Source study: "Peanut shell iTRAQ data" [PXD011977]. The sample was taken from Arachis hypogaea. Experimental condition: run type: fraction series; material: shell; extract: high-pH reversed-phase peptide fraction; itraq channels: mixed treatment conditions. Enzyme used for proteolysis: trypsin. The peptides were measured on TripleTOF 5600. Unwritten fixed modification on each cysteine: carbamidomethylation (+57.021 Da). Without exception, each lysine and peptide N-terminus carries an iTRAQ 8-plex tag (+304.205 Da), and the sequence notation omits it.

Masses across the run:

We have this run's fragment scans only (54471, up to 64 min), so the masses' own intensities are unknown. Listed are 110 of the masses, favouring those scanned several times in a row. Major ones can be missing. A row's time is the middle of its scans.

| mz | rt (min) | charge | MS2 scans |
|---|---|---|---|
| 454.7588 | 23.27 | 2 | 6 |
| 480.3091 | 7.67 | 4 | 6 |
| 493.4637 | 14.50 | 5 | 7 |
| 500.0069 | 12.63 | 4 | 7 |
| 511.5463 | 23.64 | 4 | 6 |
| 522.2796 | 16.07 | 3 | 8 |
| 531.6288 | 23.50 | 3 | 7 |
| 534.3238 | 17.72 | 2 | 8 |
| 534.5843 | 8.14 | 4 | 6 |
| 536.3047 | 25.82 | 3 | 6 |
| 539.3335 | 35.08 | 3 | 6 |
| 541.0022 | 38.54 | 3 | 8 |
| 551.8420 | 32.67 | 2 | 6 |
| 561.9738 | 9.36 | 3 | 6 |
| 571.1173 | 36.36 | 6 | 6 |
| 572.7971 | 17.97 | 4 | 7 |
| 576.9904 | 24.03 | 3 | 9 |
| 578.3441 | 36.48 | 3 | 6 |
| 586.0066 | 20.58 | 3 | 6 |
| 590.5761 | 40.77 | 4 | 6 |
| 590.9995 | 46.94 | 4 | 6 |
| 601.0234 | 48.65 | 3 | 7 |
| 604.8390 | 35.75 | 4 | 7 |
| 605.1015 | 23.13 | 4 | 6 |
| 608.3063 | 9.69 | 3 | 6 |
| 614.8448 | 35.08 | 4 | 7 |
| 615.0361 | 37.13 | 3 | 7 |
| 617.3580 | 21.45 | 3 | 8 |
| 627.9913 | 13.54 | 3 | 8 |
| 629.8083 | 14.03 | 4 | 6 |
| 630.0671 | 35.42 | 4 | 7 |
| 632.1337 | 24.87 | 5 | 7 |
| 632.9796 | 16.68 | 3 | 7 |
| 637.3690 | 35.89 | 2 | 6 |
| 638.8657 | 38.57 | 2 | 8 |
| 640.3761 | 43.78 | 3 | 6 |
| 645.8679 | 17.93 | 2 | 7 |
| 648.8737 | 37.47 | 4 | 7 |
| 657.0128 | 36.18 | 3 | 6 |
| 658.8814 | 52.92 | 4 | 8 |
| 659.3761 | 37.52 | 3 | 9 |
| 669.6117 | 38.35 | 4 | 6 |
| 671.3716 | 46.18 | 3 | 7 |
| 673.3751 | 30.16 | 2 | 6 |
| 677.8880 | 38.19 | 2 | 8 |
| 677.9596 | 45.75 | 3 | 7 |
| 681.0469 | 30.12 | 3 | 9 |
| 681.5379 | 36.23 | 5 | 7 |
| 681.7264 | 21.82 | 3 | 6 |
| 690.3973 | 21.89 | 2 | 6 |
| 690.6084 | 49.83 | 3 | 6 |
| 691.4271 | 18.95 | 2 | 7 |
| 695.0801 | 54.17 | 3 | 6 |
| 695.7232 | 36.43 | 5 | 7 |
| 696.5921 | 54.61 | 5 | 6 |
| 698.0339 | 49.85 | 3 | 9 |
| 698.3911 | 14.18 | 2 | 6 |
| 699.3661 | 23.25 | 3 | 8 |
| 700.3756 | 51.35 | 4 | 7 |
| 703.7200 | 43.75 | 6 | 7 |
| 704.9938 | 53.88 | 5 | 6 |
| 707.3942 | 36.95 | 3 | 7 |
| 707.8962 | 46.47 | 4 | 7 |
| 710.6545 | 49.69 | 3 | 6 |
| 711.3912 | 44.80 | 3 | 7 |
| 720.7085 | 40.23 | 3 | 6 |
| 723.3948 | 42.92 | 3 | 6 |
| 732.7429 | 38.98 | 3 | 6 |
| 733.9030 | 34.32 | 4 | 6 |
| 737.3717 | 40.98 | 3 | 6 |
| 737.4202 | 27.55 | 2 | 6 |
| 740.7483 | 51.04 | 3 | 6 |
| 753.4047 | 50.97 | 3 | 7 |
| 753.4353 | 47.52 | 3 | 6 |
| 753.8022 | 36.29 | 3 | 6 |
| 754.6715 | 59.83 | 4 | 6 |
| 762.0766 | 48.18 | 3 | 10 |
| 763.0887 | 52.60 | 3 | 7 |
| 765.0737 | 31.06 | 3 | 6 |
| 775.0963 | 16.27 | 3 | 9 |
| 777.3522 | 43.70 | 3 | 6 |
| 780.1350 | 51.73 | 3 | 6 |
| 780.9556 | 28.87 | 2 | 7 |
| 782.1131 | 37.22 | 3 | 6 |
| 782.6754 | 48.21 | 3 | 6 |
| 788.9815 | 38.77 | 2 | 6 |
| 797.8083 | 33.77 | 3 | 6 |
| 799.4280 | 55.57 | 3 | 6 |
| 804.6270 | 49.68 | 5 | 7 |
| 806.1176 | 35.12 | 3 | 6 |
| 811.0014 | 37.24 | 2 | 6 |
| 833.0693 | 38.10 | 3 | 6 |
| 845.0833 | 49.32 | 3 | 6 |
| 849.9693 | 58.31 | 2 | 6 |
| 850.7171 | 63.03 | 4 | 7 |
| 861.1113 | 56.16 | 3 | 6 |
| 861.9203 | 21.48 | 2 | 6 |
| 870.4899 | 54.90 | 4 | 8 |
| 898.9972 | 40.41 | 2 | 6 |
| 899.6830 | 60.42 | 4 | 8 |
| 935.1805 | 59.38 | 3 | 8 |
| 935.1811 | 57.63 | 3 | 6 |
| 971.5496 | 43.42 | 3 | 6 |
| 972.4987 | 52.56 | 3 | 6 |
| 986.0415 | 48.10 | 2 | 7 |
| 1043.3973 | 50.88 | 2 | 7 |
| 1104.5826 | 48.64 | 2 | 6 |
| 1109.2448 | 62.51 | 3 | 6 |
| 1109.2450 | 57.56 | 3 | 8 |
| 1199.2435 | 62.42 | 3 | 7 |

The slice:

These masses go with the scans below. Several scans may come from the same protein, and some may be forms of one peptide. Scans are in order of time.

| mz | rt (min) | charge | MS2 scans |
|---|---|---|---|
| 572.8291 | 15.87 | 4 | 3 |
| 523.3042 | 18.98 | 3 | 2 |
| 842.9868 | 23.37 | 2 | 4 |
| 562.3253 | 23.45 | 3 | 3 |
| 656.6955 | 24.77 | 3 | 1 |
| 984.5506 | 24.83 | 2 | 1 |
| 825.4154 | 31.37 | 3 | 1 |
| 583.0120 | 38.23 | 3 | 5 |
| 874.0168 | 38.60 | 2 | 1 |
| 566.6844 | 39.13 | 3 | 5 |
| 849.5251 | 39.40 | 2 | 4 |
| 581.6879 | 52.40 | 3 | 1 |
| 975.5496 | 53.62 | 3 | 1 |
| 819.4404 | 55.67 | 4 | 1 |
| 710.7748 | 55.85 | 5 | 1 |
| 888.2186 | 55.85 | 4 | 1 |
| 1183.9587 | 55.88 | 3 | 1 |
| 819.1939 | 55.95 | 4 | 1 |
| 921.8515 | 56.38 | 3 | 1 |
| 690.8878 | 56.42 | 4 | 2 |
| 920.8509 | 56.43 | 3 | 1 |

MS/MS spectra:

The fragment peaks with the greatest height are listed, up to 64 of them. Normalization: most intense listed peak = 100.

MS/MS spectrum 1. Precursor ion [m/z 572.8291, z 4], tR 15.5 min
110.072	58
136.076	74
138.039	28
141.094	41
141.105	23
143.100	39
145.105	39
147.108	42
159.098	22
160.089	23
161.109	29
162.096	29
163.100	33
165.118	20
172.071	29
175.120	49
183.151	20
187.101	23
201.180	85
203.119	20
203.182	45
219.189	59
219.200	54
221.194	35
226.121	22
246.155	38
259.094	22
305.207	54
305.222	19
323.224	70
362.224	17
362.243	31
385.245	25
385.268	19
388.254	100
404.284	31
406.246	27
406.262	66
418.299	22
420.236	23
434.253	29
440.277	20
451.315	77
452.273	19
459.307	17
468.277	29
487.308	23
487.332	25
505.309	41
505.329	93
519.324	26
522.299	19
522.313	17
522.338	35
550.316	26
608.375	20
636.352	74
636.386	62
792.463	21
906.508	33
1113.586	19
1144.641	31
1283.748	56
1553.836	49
Fragment ions:
- 451.315: y1
- 110.072: imm(H)
- 246.155: y3(3+)
- 1144.641: prec(2+)
- 550.316: y6(2+)
- 418.299: b1
First choice: LQSESVQLHPEREK
Chance of being right: 50%
Alternatives: anything else (confidence 50%)
From: Iron-sulphur binding protein LdpA C-terminal domain-containing protein (Ahy_B02g057858, A0A445AD63), if the peptide is right

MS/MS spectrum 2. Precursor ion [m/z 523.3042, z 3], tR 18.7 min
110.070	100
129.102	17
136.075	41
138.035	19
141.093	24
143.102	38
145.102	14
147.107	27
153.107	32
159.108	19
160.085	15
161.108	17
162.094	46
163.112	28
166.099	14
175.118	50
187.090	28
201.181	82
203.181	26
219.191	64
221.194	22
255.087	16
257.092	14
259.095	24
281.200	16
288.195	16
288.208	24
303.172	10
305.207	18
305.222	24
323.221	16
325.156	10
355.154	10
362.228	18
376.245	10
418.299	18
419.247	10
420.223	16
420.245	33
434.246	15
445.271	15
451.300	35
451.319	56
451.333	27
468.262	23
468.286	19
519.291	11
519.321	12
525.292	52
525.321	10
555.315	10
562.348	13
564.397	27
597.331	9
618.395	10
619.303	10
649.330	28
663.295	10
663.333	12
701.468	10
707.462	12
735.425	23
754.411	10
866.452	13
Fragment ions: none
First choice: none found

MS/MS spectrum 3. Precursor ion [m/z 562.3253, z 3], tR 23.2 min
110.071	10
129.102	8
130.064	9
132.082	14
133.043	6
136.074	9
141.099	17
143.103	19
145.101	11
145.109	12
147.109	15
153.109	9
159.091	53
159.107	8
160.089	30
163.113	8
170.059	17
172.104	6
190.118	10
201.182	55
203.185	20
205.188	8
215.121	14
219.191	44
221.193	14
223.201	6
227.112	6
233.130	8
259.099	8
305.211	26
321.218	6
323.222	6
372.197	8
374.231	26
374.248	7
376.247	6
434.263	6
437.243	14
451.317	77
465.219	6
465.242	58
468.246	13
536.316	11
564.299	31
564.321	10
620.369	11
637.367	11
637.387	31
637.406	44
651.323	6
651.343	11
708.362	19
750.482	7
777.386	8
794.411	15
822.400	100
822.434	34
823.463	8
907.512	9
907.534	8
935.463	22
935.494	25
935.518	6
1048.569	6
Fragment ions:
- 822.400: b5
- 451.317: y1
- 465.242: b1
- 159.091: imm(W)
- 637.406: y2
- 305.211: intact tag
- 935.494: b6
- 708.362: b4
- 794.411: a5
- 437.243: a1
- 536.316: a2
- 620.369: y2-17
- 651.343: b3
- 564.321: b2
- 750.482: y3
- 1048.569: b7
- 133.043: imm(C(cam))
First choice: CVSGNLLWK
Chance of being right: 99%
Alternatives: -
From: Peptidase C1A papain C-terminal domain-containing protein (Ahy_A06g027243, A0A445CN03)

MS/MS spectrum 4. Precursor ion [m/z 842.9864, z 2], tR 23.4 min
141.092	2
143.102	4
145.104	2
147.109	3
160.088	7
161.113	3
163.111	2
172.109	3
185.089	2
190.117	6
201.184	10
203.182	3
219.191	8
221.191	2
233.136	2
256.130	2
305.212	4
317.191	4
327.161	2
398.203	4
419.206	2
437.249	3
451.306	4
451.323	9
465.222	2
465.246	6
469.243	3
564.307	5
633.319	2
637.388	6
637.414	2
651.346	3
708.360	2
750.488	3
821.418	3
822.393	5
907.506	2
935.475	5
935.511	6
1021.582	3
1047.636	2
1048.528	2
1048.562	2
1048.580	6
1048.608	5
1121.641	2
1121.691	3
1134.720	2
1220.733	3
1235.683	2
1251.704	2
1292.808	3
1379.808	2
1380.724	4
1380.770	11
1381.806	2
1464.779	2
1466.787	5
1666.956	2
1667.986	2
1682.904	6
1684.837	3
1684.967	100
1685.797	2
The same neutral mass as scan 3, in a different charge state and at about the same time. The peaks in common include that scan's b1, b3, b4, b5, b6, b7, y1 and y3.
Fragment ions:
- 1684.967: prec
- 451.323: y1
- 465.246: b1
- 1048.580: b7
- 637.388: y2
- 935.475: b6
- 564.307: b2
- 822.393: b5
- 305.212: intact tag
- 1220.733: y8
- 750.488: y3
- 651.346: b3
- 437.249: a1
- 1121.641: y7
- 708.360: b4
First choice: CVSGNLLWK
Chance of being right: 99%
Alternatives: -
From: Peptidase C1A papain C-terminal domain-containing protein (Ahy_A06g027243, A0A445CN03)

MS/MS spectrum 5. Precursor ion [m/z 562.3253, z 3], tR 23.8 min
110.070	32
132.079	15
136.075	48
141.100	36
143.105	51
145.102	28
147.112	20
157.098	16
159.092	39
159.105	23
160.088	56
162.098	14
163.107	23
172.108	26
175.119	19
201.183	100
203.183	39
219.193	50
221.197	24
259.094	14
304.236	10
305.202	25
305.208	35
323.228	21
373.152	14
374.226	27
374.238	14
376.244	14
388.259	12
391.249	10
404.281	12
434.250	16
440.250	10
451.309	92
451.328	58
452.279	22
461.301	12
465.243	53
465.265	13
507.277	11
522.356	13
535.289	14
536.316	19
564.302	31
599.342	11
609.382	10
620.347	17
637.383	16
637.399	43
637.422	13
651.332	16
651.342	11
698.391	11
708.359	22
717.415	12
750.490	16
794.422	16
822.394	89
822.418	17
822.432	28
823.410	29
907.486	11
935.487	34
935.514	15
The same precursor as scan 3. The peaks in common include scan 3's b1, b3, b4, b5, b6, y1, y2 and y3.
Fragment ions:
- 451.309: y1
- 465.243: b1
- 637.399: y2
- 159.092: imm(W)
- 935.487: b6
- 564.302: b2
- 708.359: b4
- 536.316: a2
- 822.418: b5
- 750.490: y3
- 651.342: b3
First choice: CVSGNLLWK
Chance of being right: 99%
Alternatives: -
From: Peptidase C1A papain C-terminal domain-containing protein (Ahy_A06g027243, A0A445CN03)

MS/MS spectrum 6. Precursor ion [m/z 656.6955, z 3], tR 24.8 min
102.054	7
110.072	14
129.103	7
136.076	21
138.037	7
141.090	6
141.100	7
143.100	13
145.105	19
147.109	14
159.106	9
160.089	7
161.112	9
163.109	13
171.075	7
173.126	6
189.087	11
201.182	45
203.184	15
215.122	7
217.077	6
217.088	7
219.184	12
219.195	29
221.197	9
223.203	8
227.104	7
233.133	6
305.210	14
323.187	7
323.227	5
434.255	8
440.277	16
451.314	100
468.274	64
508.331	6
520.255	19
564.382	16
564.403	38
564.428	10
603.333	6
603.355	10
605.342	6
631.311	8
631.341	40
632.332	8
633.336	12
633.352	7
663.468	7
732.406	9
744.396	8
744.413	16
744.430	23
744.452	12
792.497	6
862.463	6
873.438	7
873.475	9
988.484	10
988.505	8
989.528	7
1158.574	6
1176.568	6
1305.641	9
Fragment ions:
- 451.314: y1
- 468.274: b1
- 631.341: b2
- 564.403: y2
- 744.430: b3
- 136.076: imm(Y)
- 440.277: y5(2+)
- 305.210: intact tag
- 603.355: a2
- 988.484: b5
- 873.475: b4
- 663.468: y3
- 102.054: imm(E)
- 1176.568: b7
- 1158.574: b7-18
First choice: YYLEDTSEVIK
Chance of being right: 99%
Alternatives: -
From: alpha,alpha-trehalose-phosphate synthase (UDP-forming) (Ahy_A01g001450, A0A445ENQ5)

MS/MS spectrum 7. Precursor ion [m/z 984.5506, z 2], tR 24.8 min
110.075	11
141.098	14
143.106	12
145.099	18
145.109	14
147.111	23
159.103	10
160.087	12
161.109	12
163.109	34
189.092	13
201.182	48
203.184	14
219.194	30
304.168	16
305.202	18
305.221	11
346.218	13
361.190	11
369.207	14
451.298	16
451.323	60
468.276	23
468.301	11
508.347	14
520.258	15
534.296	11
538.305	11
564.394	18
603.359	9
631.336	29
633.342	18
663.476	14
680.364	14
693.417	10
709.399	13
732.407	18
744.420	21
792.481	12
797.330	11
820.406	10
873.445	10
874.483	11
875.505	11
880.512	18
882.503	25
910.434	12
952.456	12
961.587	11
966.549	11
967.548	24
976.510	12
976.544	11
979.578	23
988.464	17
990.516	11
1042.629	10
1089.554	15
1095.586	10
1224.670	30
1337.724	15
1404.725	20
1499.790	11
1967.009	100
Same neutral mass as scan 6, in a different charge state and at about the same time. Shared peaks include that scan's b1, b2, b3, y1, y2 and y3.
Fragment ions:
- 451.323: y1
- 1224.670: y8
- 631.336: b2
- 468.276: b1
- 744.420: b3
- 564.394: y2
- 1337.724: y9
- 1089.554: b6
- 663.476: y3
First choice: YYLEDTSEVIK
Chance of being right: 99%
Alternatives: -
From: alpha,alpha-trehalose-phosphate synthase (UDP-forming) (Ahy_A01g001450, A0A445ENQ5)

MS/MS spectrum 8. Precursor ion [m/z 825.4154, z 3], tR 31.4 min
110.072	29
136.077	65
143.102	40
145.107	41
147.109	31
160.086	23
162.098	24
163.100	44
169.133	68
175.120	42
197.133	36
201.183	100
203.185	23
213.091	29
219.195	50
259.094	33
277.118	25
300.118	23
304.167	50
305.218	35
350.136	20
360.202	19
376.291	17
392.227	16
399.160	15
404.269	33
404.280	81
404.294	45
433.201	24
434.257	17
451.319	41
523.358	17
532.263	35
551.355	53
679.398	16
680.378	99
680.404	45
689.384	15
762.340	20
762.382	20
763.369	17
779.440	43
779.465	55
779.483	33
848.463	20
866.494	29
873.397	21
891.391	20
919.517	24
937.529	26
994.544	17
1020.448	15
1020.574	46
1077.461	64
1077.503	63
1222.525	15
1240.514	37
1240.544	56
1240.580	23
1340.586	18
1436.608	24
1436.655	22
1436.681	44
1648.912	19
Fragment ions:
- 404.280: b1
- 136.077: imm(Y)
- 1077.461: y9
- 1240.544: y10
- 779.465: b4
- 551.355: b2
- 304.167: y2
- 1020.574: b7-18
- 680.404: b3
- 175.120: y1
- 532.263: y4
- 866.494: b5
- 937.529: b6
- 433.201: y3
- 919.517: b6-18
- 1436.655: y12
- 873.397: y7-18
- 350.136: internal-YGE
- 891.391: y7
- 376.291: a1
- 523.358: a2
- 1222.525: y10-18
- 1020.448: y8
First choice: VFEVSATPVYGEETEVEER
Chance of being right: 99%
Alternatives: -
From: Calycin-like protein (Ahy_A09g045991, A0A445BNL5)

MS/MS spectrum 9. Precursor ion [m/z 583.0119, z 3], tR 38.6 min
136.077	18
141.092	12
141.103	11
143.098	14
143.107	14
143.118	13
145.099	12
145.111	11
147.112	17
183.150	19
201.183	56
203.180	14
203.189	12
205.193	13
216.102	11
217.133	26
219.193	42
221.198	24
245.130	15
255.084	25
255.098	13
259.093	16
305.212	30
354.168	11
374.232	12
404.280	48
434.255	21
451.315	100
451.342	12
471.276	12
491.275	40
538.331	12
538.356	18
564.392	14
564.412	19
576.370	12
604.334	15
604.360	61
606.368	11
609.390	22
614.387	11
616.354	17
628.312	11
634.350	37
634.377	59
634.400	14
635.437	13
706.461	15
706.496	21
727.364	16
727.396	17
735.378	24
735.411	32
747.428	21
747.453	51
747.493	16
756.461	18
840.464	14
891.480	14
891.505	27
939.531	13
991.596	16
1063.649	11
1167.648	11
Fragment ions:
- 451.315: y1
- 634.377: b3
- 747.453: b4
- 404.280: b1
- 305.212: intact tag
- 609.390: y3
- 538.356: y2
- 756.461: y4
- 616.354: b3-18
- 991.596: b6
- 606.368: a3
First choice: VTELPFFASK
Chance of being right: 99%
Alternatives: -
From: Malate dehydrogenase (Ahy_B03g066347, A0A445A3S6)

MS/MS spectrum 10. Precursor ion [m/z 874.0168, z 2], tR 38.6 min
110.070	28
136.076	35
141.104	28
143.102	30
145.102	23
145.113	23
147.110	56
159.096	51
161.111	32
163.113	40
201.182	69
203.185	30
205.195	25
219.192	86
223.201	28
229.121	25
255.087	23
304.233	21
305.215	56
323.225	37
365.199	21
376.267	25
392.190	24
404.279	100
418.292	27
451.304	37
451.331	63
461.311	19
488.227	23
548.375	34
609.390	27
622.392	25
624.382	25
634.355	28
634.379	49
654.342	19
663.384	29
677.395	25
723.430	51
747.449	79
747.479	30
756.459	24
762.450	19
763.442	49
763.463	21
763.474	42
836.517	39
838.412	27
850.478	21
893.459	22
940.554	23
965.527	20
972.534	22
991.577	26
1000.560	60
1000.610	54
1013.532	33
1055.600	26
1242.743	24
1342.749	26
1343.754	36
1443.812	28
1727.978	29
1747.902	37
Same neutral mass as scan 9, in a different charge state and at about the same time. Recurring here: scan 9's b1, b3, b4, b6, y3 and y4.
Fragment ions:
- 404.279: b1
- 747.449: b4
- 1000.560: y6
- 305.215: intact tag
- 634.379: b3
- 1343.754: y9
- 663.384: y9-18(2+)
- 609.390: y3
- 991.577: b6
- 756.459: y4
First choice: VTELPFFASK
Chance of being right: 98%
Alternatives: -
From: Malate dehydrogenase (Ahy_B03g066347, A0A445A3S6)

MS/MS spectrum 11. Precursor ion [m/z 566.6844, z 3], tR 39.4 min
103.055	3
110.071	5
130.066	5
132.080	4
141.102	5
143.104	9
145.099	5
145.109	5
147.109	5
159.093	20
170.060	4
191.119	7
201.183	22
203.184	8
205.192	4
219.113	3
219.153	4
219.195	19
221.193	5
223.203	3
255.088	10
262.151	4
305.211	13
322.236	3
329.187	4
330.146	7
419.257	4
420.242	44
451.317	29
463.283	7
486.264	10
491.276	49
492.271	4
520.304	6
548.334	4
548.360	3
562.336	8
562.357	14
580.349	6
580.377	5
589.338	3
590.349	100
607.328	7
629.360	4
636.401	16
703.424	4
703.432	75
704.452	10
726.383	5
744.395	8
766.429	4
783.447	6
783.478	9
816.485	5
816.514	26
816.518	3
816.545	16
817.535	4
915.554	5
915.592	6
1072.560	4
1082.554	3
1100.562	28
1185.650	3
Fragment ions:
- 590.349: b3
- 703.432: b4
- 491.276: b2
- 420.242: b1
- 451.317: y1
- 816.514: b5
- 636.401: y3
- 562.357: a3
- 783.478: y4
- 191.119: internal-FA-28
- 463.283: a2
- 915.592: b6
- 766.429: y4-17
- 548.334: y2-17
- 219.113: internal-FA
First choice: DAVLLVFANK
Chance of being right: 99%
Alternatives: -
From: ADP-ribosylation factor (Ahy_A09g045191, A0A445BLT5)

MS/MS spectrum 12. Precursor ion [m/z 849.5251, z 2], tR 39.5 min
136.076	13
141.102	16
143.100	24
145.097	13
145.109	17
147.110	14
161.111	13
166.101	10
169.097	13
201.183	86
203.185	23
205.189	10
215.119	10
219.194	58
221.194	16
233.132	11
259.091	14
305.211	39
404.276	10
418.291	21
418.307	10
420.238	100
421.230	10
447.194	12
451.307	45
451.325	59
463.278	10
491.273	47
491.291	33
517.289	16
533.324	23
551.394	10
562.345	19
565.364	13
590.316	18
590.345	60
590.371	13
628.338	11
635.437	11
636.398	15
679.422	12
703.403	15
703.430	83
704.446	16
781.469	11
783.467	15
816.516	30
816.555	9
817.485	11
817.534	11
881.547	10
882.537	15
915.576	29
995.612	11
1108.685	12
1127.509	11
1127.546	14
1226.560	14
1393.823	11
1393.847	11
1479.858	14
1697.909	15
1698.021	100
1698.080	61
Same neutral mass as scan 11, in a different charge state and at about the same time. Shared peaks include scan 11's b2, b3, b4, b5, b6, y1, y3 and y4.
Fragment ions:
- 420.238: b1
- 703.430: b4
- 590.345: b3
- 451.325: y1
- 491.273: b2
- 305.211: intact tag
- 816.516: b5
- 915.576: b6
- 562.345: a3
- 783.467: y4
- 882.537: y5
- 636.398: y3
- 565.364: y2
- 1108.685: y7
- 995.612: y6
- 463.278: a2
First choice: DAVLLVFANK
Chance of being right: 99%
Alternatives: -
From: ADP-ribosylation factor (Ahy_A09g045191, A0A445BLT5)

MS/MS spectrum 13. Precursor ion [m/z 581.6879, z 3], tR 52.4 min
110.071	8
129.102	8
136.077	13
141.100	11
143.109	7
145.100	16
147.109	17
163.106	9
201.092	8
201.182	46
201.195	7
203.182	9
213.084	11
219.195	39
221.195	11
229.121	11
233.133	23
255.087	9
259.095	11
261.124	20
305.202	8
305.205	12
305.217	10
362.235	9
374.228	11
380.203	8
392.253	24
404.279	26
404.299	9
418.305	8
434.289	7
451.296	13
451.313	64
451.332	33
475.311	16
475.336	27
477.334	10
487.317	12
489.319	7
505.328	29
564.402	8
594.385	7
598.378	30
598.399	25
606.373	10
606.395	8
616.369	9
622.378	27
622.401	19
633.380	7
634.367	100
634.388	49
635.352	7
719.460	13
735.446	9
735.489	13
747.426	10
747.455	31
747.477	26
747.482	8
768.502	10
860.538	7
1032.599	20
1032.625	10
Fragment ions:
- 634.367: b3
- 451.313: y1
- 747.455: b4
- 598.378: y2
- 505.328: b2
- 1032.599: b7
- 719.460: a4
- 487.317: b2-18
- 768.502: y4
- 606.373: a3
- 477.334: a2
- 616.369: b3-18
- 434.289: y1-17
- 860.538: b5
First choice: SLELLDGLFK
Chance of being right: 99%
Alternatives: -
From: Uncharacterized protein (Ahy_B06g084919, A0A444YT18)

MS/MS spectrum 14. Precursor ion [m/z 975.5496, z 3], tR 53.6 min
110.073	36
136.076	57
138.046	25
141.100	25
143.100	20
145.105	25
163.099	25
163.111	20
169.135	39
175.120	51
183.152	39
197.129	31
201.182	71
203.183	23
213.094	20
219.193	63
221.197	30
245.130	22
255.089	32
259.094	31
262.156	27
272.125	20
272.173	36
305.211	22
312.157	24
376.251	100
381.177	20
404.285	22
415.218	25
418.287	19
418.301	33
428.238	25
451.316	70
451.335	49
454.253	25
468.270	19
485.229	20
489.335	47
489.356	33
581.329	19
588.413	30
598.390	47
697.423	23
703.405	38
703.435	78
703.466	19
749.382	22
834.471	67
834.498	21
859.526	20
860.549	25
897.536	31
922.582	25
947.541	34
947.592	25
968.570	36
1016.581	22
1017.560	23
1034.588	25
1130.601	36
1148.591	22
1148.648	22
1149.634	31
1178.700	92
Fragment ions:
- 376.251: b1
- 1178.700: y8
- 703.435: b4
- 451.316: y1
- 834.471: b5
- 489.335: b2
- 598.390: y2
- 968.570: y6
- 1130.601: b8-18
- 947.541: b6
- 897.536: y5
- 588.413: b3
- 1034.588: b7
- 312.157: internal-PVN(deam)
- 1017.560: b7-17
- 1148.648: b8
- 305.211: intact tag
- 1016.581: b7-18
- 272.125: internal-AAE
- 581.329: internal-PIAAEV
First choice: ALVN(deam)MISNPVN(deam)STVPIAAEVFK
Chance of being right: 40%
Alternatives: ALVN(deam)MISNPVNSTVPIAAEVFK selected as M+1 (confidence 30%); ALVN(deam)MISN(deam)PVNSTVPIAAEVFK (confidence 25%)
From: Malate dehydrogenase (Ahy_B03g066347, A0A445A3S6)

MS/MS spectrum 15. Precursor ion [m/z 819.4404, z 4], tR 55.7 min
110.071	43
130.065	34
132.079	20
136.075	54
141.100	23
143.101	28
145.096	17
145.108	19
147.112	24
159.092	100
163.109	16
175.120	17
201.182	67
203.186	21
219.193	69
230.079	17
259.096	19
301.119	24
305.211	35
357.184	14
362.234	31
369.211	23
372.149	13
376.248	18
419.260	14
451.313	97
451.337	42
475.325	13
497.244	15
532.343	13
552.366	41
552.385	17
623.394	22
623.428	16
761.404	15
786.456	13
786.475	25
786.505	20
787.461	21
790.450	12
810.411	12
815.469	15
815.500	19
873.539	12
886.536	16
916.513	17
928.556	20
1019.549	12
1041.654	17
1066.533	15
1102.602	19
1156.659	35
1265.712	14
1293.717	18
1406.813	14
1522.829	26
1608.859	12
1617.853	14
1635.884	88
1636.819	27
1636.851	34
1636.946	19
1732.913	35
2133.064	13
Fragment ions:
- 159.092: imm(W)
- 451.313: y1
- 1635.884: b12
- 136.075: imm(Y)
- 110.071: imm(H)
- 552.366: y2
- 1156.659: b8
- 305.211: intact tag
- 1732.913: b13
- 362.234: b1
- 786.475: y4
- 623.394: y3
- 787.461: a5
- 928.556: b6
- 1293.717: b9
- 916.513: b14(2+)
- 230.079: internal-DN
- 1066.533: b17(2+)
- 761.404: b11(2+)
- 815.469: b5
- 1406.813: b10
- 1617.853: b12-18
First choice: GPLENLLDHLDNPVANN(deam)AWVYATK selected as M+1
Chance of being right: 40%
Alternatives: GPLENLLDHLDNPVAN(deam)NAWVYATK selected as M+1 (confidence 35%); GPLENLLDHLDNPVAN(deam)N(deam)AWVYATK (confidence 10%); anything else (confidence 15%)
The 1 Da shift has two readings: isotope or deamidation.
From: Chlorophyll a-b binding protein, chloroplastic (Ahy_A03g014844, A0A445DZ22), if the peptide is right

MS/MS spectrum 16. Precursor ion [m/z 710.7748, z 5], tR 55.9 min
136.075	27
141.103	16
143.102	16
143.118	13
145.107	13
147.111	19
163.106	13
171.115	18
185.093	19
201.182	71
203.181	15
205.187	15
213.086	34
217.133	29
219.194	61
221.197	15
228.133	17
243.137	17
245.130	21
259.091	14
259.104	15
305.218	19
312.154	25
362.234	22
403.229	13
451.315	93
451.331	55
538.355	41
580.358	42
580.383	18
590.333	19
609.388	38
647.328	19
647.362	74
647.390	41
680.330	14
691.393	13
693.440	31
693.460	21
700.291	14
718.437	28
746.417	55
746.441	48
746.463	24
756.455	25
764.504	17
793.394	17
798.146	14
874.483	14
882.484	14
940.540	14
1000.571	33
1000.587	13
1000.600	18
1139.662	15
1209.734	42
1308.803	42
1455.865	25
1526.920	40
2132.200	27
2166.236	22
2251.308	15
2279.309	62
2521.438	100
Relative to scan 10, this peptide measures about 1802.82 Da heavier. The peaks in common include that scan's y3, y4 and y6.
Fragment ions:
- 451.315: y1
- 647.362: b4
- 746.441: b5
- 538.355: y2
- 609.388: y3
- 1000.571: y6
- 718.437: a5
- 756.455: y4
- 312.154: internal-VPD
- 362.234: b1
First choice: GLN(deam)GVPDVVECSFVQSNVTELPFFASK
Chance of being right: 85%
Alternatives: anything else (confidence 15%)
From: Malate dehydrogenase (Ahy_B03g066347, A0A445A3S6)

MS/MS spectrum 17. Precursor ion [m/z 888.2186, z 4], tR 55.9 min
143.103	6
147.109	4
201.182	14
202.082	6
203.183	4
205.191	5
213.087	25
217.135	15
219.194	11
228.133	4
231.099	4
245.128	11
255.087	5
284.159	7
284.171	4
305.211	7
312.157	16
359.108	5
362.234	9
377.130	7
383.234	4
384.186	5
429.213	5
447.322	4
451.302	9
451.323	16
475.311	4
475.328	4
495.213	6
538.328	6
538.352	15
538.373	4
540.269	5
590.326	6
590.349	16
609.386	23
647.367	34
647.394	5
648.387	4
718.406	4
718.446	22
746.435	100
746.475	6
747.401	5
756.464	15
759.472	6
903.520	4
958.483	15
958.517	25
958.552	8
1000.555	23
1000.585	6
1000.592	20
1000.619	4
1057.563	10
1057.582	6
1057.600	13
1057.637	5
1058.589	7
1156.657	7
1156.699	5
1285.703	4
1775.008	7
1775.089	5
Same neutral mass as scan 16, at another charge and at about the same time. The peaks in common include scan 16's b1, b4, b5, y1, y2, y3, y4 and y6.
Fragment ions:
- 746.435: b5
- 647.367: b4
- 958.517: b7
- 213.087: internal-PD
- 609.386: y3
- 1000.555: y15-18(2+)
- 718.446: a5
- 312.157: internal-VPD
- 590.349: b3
- 451.323: y1
- 538.352: y2
- 756.464: y4
- 217.135: internal-PF-28
- 245.128: internal-PF
- 362.234: b1
- 1058.589: b8+i
- 1156.657: b9
- 305.211: intact tag
- 202.082: internal-SN
- 1000.585: y6
- 1057.582: b8
- 540.269: internal-PDVVE
- 429.213: internal-VQSN
- 475.311: b2
- 231.099: internal-TE
- 228.133: internal-VQ
- 447.322: a2
- 903.520: y5
- 1285.703: b10
First choice: GLN(deam)GVPDVVECSFVQSNVTELPFFASK
Chance of being right: 98%
Alternatives: -
From: Malate dehydrogenase (Ahy_B03g066347, A0A445A3S6)

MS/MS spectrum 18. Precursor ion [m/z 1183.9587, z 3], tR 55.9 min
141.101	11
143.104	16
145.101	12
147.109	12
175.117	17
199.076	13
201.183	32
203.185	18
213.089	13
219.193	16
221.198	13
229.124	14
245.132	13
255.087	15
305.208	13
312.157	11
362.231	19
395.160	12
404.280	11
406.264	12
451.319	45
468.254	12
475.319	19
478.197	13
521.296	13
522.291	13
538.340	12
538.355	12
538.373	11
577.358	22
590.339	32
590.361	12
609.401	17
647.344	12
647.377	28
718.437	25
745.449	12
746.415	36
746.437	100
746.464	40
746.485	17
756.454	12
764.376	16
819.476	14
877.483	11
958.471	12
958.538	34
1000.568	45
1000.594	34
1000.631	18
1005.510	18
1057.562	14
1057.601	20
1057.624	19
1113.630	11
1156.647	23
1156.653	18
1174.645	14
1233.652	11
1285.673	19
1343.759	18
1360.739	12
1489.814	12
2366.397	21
The same neutral mass as scan 17, in a different charge state and at about the same time. The peaks in common include that scan's b4, b5, b8, b9, y1, y2, y4 and y6.
Fragment ions:
- 746.437: b5
- 1000.568: y6
- 451.319: y1
- 590.339: b3
- 647.377: b4
- 718.437: a5
- 1057.601: b8
- 362.231: b1
- 475.319: b2
- 1285.673: b10
- 1343.759: y9
- 1156.653: b9
- 756.454: y4
- 538.355: y2
- 877.483: y13-18(2+)
- 312.157: internal-VPD
First choice: GLN(deam)GVPDVVECSFVQSNVTELPFFASK
Chance of being right: 99%
Alternatives: -
From: Malate dehydrogenase (Ahy_B03g066347, A0A445A3S6)

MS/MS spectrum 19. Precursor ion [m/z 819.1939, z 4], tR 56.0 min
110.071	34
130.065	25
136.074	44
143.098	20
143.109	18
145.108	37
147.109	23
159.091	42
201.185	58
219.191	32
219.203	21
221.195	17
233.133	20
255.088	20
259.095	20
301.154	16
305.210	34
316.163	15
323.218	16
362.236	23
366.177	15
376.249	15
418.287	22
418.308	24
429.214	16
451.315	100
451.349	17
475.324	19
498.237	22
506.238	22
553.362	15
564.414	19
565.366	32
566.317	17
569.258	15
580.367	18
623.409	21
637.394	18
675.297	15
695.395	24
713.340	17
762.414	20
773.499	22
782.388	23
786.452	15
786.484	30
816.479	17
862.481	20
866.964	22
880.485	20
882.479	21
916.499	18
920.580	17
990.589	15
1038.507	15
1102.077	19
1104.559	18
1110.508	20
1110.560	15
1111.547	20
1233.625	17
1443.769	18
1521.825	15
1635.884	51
Fragment ions:
- 451.315: y1
- 1635.884: b12
- 136.074: imm(Y)
- 159.091: imm(W)
- 110.071: imm(H)
- 695.395: b10-17(2+)
- 362.236: b1
- 866.964: b13(2+)
- 623.409: y3
- 762.414: y11-17(2+)
- 916.499: b14(2+)
- 366.177: internal-LDH
- 786.452: y4
- 1521.825: b11
First choice: GPLENLLDHLDNPVANNAWVYATK selected as M+1
Chance of being right: 20%
Alternatives: GPLENLLDHLDNPVANN(deam)AWVYATK (confidence 15%); GPLENLLDHLDNPVAN(deam)NAWVYATK (confidence 15%); anything else (confidence 50%)
The 1 Da shift has two readings: isotope or deamidation.
From: Chlorophyll a-b binding protein, chloroplastic (Ahy_A03g014844, A0A445DZ22), if the peptide is right

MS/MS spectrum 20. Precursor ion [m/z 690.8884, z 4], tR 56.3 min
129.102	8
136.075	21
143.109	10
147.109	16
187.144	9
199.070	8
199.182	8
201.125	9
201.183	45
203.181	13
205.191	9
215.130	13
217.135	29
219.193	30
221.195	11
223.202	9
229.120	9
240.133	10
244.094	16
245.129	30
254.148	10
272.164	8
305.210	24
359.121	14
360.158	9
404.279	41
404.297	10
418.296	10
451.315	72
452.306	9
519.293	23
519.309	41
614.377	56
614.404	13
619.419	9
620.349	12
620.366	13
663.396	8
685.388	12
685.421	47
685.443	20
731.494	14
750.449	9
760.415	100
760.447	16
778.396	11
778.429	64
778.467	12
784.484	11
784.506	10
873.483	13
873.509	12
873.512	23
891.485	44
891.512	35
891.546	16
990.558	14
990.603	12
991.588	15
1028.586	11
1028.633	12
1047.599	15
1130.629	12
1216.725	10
Fragment ions:
- 760.415: b5-18
- 451.315: y1
- 778.429: b5
- 614.377: y2
- 685.421: y3
- 404.279: b1
- 519.309: b2
- 891.512: b6
- 245.129: internal-PF
- 217.135: internal-PF-28
- 305.210: intact tag
- 136.075: imm(Y)
- 244.094: internal-DQ
- 1047.599: b8
- 359.121: internal-DQD
- 990.558: b7
- 620.349: b3
- 1130.629: b9-18
- 873.509: b6-18
- 784.484: y4
First choice: VDTASIVGTLIDQDPFVAYK
Chance of being right: 99%
Alternatives: -
From: FAS1 domain-containing protein (Ahy_B07g088926, A0A444YFZ4)

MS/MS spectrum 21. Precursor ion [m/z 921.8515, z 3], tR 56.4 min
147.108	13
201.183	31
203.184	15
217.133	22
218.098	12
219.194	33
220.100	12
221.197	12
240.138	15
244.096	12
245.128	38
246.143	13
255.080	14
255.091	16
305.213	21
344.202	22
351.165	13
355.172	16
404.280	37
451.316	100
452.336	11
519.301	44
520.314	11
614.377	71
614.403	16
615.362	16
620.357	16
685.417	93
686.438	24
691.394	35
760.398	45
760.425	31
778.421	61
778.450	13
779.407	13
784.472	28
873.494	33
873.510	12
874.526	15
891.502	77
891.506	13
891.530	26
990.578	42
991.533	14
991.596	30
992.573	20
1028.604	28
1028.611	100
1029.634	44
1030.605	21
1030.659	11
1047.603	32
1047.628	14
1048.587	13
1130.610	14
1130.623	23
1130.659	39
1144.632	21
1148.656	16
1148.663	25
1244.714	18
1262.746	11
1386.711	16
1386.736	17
Fragment ions:
- 451.316: y1
- 1028.611: y6
- 685.417: y3
- 614.377: y2
- 778.421: b5
- 519.301: b2
- 990.578: b7
- 245.128: internal-PF
- 404.280: b1
- 691.394: b4
- 873.494: b6-18
- 1047.603: b8
- 760.425: b5-18
- 784.472: y4
- 1130.623: b9-18
- 217.133: internal-PF-28
- 305.213: intact tag
- 620.357: b3
- 1148.656: b9
- 1386.711: y9
- 891.506: b6
First choice: VDTASIVGTLIDQDPFVAYK selected as M+3
Chance of being right: 99%
Alternatives: -
From: FAS1 domain-containing protein (Ahy_B07g088926, A0A444YFZ4)

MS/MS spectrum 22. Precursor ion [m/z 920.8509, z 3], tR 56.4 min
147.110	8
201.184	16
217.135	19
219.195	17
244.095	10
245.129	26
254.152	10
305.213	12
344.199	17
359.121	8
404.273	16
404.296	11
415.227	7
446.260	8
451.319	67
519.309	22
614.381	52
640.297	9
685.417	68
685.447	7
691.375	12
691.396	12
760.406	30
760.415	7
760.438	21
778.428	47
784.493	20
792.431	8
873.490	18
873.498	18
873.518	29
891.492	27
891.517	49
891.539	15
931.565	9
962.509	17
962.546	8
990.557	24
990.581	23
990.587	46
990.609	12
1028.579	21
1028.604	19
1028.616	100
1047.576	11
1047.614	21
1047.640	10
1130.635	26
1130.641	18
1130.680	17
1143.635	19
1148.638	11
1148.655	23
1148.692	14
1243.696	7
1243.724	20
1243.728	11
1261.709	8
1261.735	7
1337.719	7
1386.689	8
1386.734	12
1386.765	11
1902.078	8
The same neutral mass as scan 20, at another charge and at about the same time. Shared peaks include scan 20's b2, b5, b6, b8, y1, y2, y3 and y4.
Fragment ions:
- 685.417: y3
- 451.319: y1
- 614.381: y2
- 891.517: b6
- 778.428: b5
- 1130.635: b9-18
- 245.129: internal-PF
- 1148.655: b9
- 990.581: b7
- 519.309: b2
- 1047.614: b8
- 1243.724: b10-18
- 784.493: y4
- 1143.635: y7
- 1028.604: y6
- 217.135: internal-PF-28
- 873.498: b6-18
- 344.199: internal-PFV
- 404.273: b1
- 1386.734: y9
- 305.213: intact tag
- 691.396: b4
- 244.095: internal-DQ
- 931.565: y5
- 359.121: internal-DQD
- 760.415: b5-18
- 1261.735: b10
First choice: VDTASIVGTLIDQDPFVAYK
Chance of being right: 99%
Alternatives: -
From: FAS1 domain-containing protein (Ahy_B07g088926, A0A444YFZ4)

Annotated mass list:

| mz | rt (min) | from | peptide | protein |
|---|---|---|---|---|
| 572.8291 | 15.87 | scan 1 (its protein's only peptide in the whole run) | LQSESVQLHPEREK (uncertain) | Iron-sulphur binding protein LdpA C-terminal domain-containing protein (A0A445AD63), if the peptide is right (rests on one peptide) |
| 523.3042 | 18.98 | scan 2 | unassigned | - |
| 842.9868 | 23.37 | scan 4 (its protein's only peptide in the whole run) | CVSGNLLWK | Peptidase C1A papain C-terminal domain-containing protein (A0A445CN03) (rests on one peptide) |
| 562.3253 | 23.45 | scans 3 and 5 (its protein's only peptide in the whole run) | CVSGNLLWK | Peptidase C1A papain C-terminal domain-containing protein (A0A445CN03) (rests on one peptide) |
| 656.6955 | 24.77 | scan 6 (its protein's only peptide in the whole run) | YYLEDTSEVIK | alpha,alpha-trehalose-phosphate synthase (UDP-forming) (A0A445ENQ5) (rests on one peptide) |
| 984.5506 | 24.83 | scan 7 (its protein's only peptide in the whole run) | YYLEDTSEVIK | alpha,alpha-trehalose-phosphate synthase (UDP-forming) (A0A445ENQ5) (rests on one peptide) |
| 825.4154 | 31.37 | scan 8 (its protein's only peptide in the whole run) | VFEVSATPVYGEETEVEER | Calycin-like protein (A0A445BNL5) (rests on one peptide) |
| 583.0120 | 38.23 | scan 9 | VTELPFFASK | Malate dehydrogenase (A0A445A3S6) |
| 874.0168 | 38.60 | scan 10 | VTELPFFASK | Malate dehydrogenase (A0A445A3S6) |
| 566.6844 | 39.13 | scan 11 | DAVLLVFANK | ADP-ribosylation factor (A0A445BLT5) |
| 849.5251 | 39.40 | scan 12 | DAVLLVFANK | ADP-ribosylation factor (A0A445BLT5) |
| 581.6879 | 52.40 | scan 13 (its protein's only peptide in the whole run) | SLELLDGLFK | Uncharacterized protein (A0A444YT18) (rests on one peptide) |
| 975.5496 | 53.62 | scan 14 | ALVN(deam)MISNPVN(deam)STVPIAAEVFK (modification uncertain) | Malate dehydrogenase (A0A445A3S6) |
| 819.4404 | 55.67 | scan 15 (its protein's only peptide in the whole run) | GPLENLLDHLDNPVANN(deam)AWVYATK selected as M+1 (only a guess) | Chlorophyll a-b binding protein, chloroplastic (A0A445DZ22), if the peptide is right (rests on one peptide) |
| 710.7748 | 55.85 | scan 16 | GLN(deam)GVPDVVECSFVQSNVTELPFFASK | Malate dehydrogenase (A0A445A3S6) |
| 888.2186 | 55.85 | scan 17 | GLN(deam)GVPDVVECSFVQSNVTELPFFASK | Malate dehydrogenase (A0A445A3S6) |
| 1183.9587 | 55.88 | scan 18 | GLN(deam)GVPDVVECSFVQSNVTELPFFASK | Malate dehydrogenase (A0A445A3S6) |
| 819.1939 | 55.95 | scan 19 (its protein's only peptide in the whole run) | GPLENLLDHLDNPVANNAWVYATK selected as M+1 (only a guess) | Chlorophyll a-b binding protein, chloroplastic (A0A445DZ22), if the peptide is right (rests on one peptide) |
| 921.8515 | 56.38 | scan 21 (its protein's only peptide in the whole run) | VDTASIVGTLIDQDPFVAYK selected as M+3 | FAS1 domain-containing protein (A0A444YFZ4) (rests on one peptide) |
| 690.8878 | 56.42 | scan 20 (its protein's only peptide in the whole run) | VDTASIVGTLIDQDPFVAYK | FAS1 domain-containing protein (A0A444YFZ4) (rests on one peptide) |
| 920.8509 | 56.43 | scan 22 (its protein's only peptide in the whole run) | VDTASIVGTLIDQDPFVAYK | FAS1 domain-containing protein (A0A444YFZ4) (rests on one peptide) |

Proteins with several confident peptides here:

- Scans 9, 10, 14, 16, 17 and 18: 3 peptides of Malate dehydrogenase (Ahy_B03g066347, A0A445A3S6). These scans cover residues 144-165 and 274-300 of its 345 residues.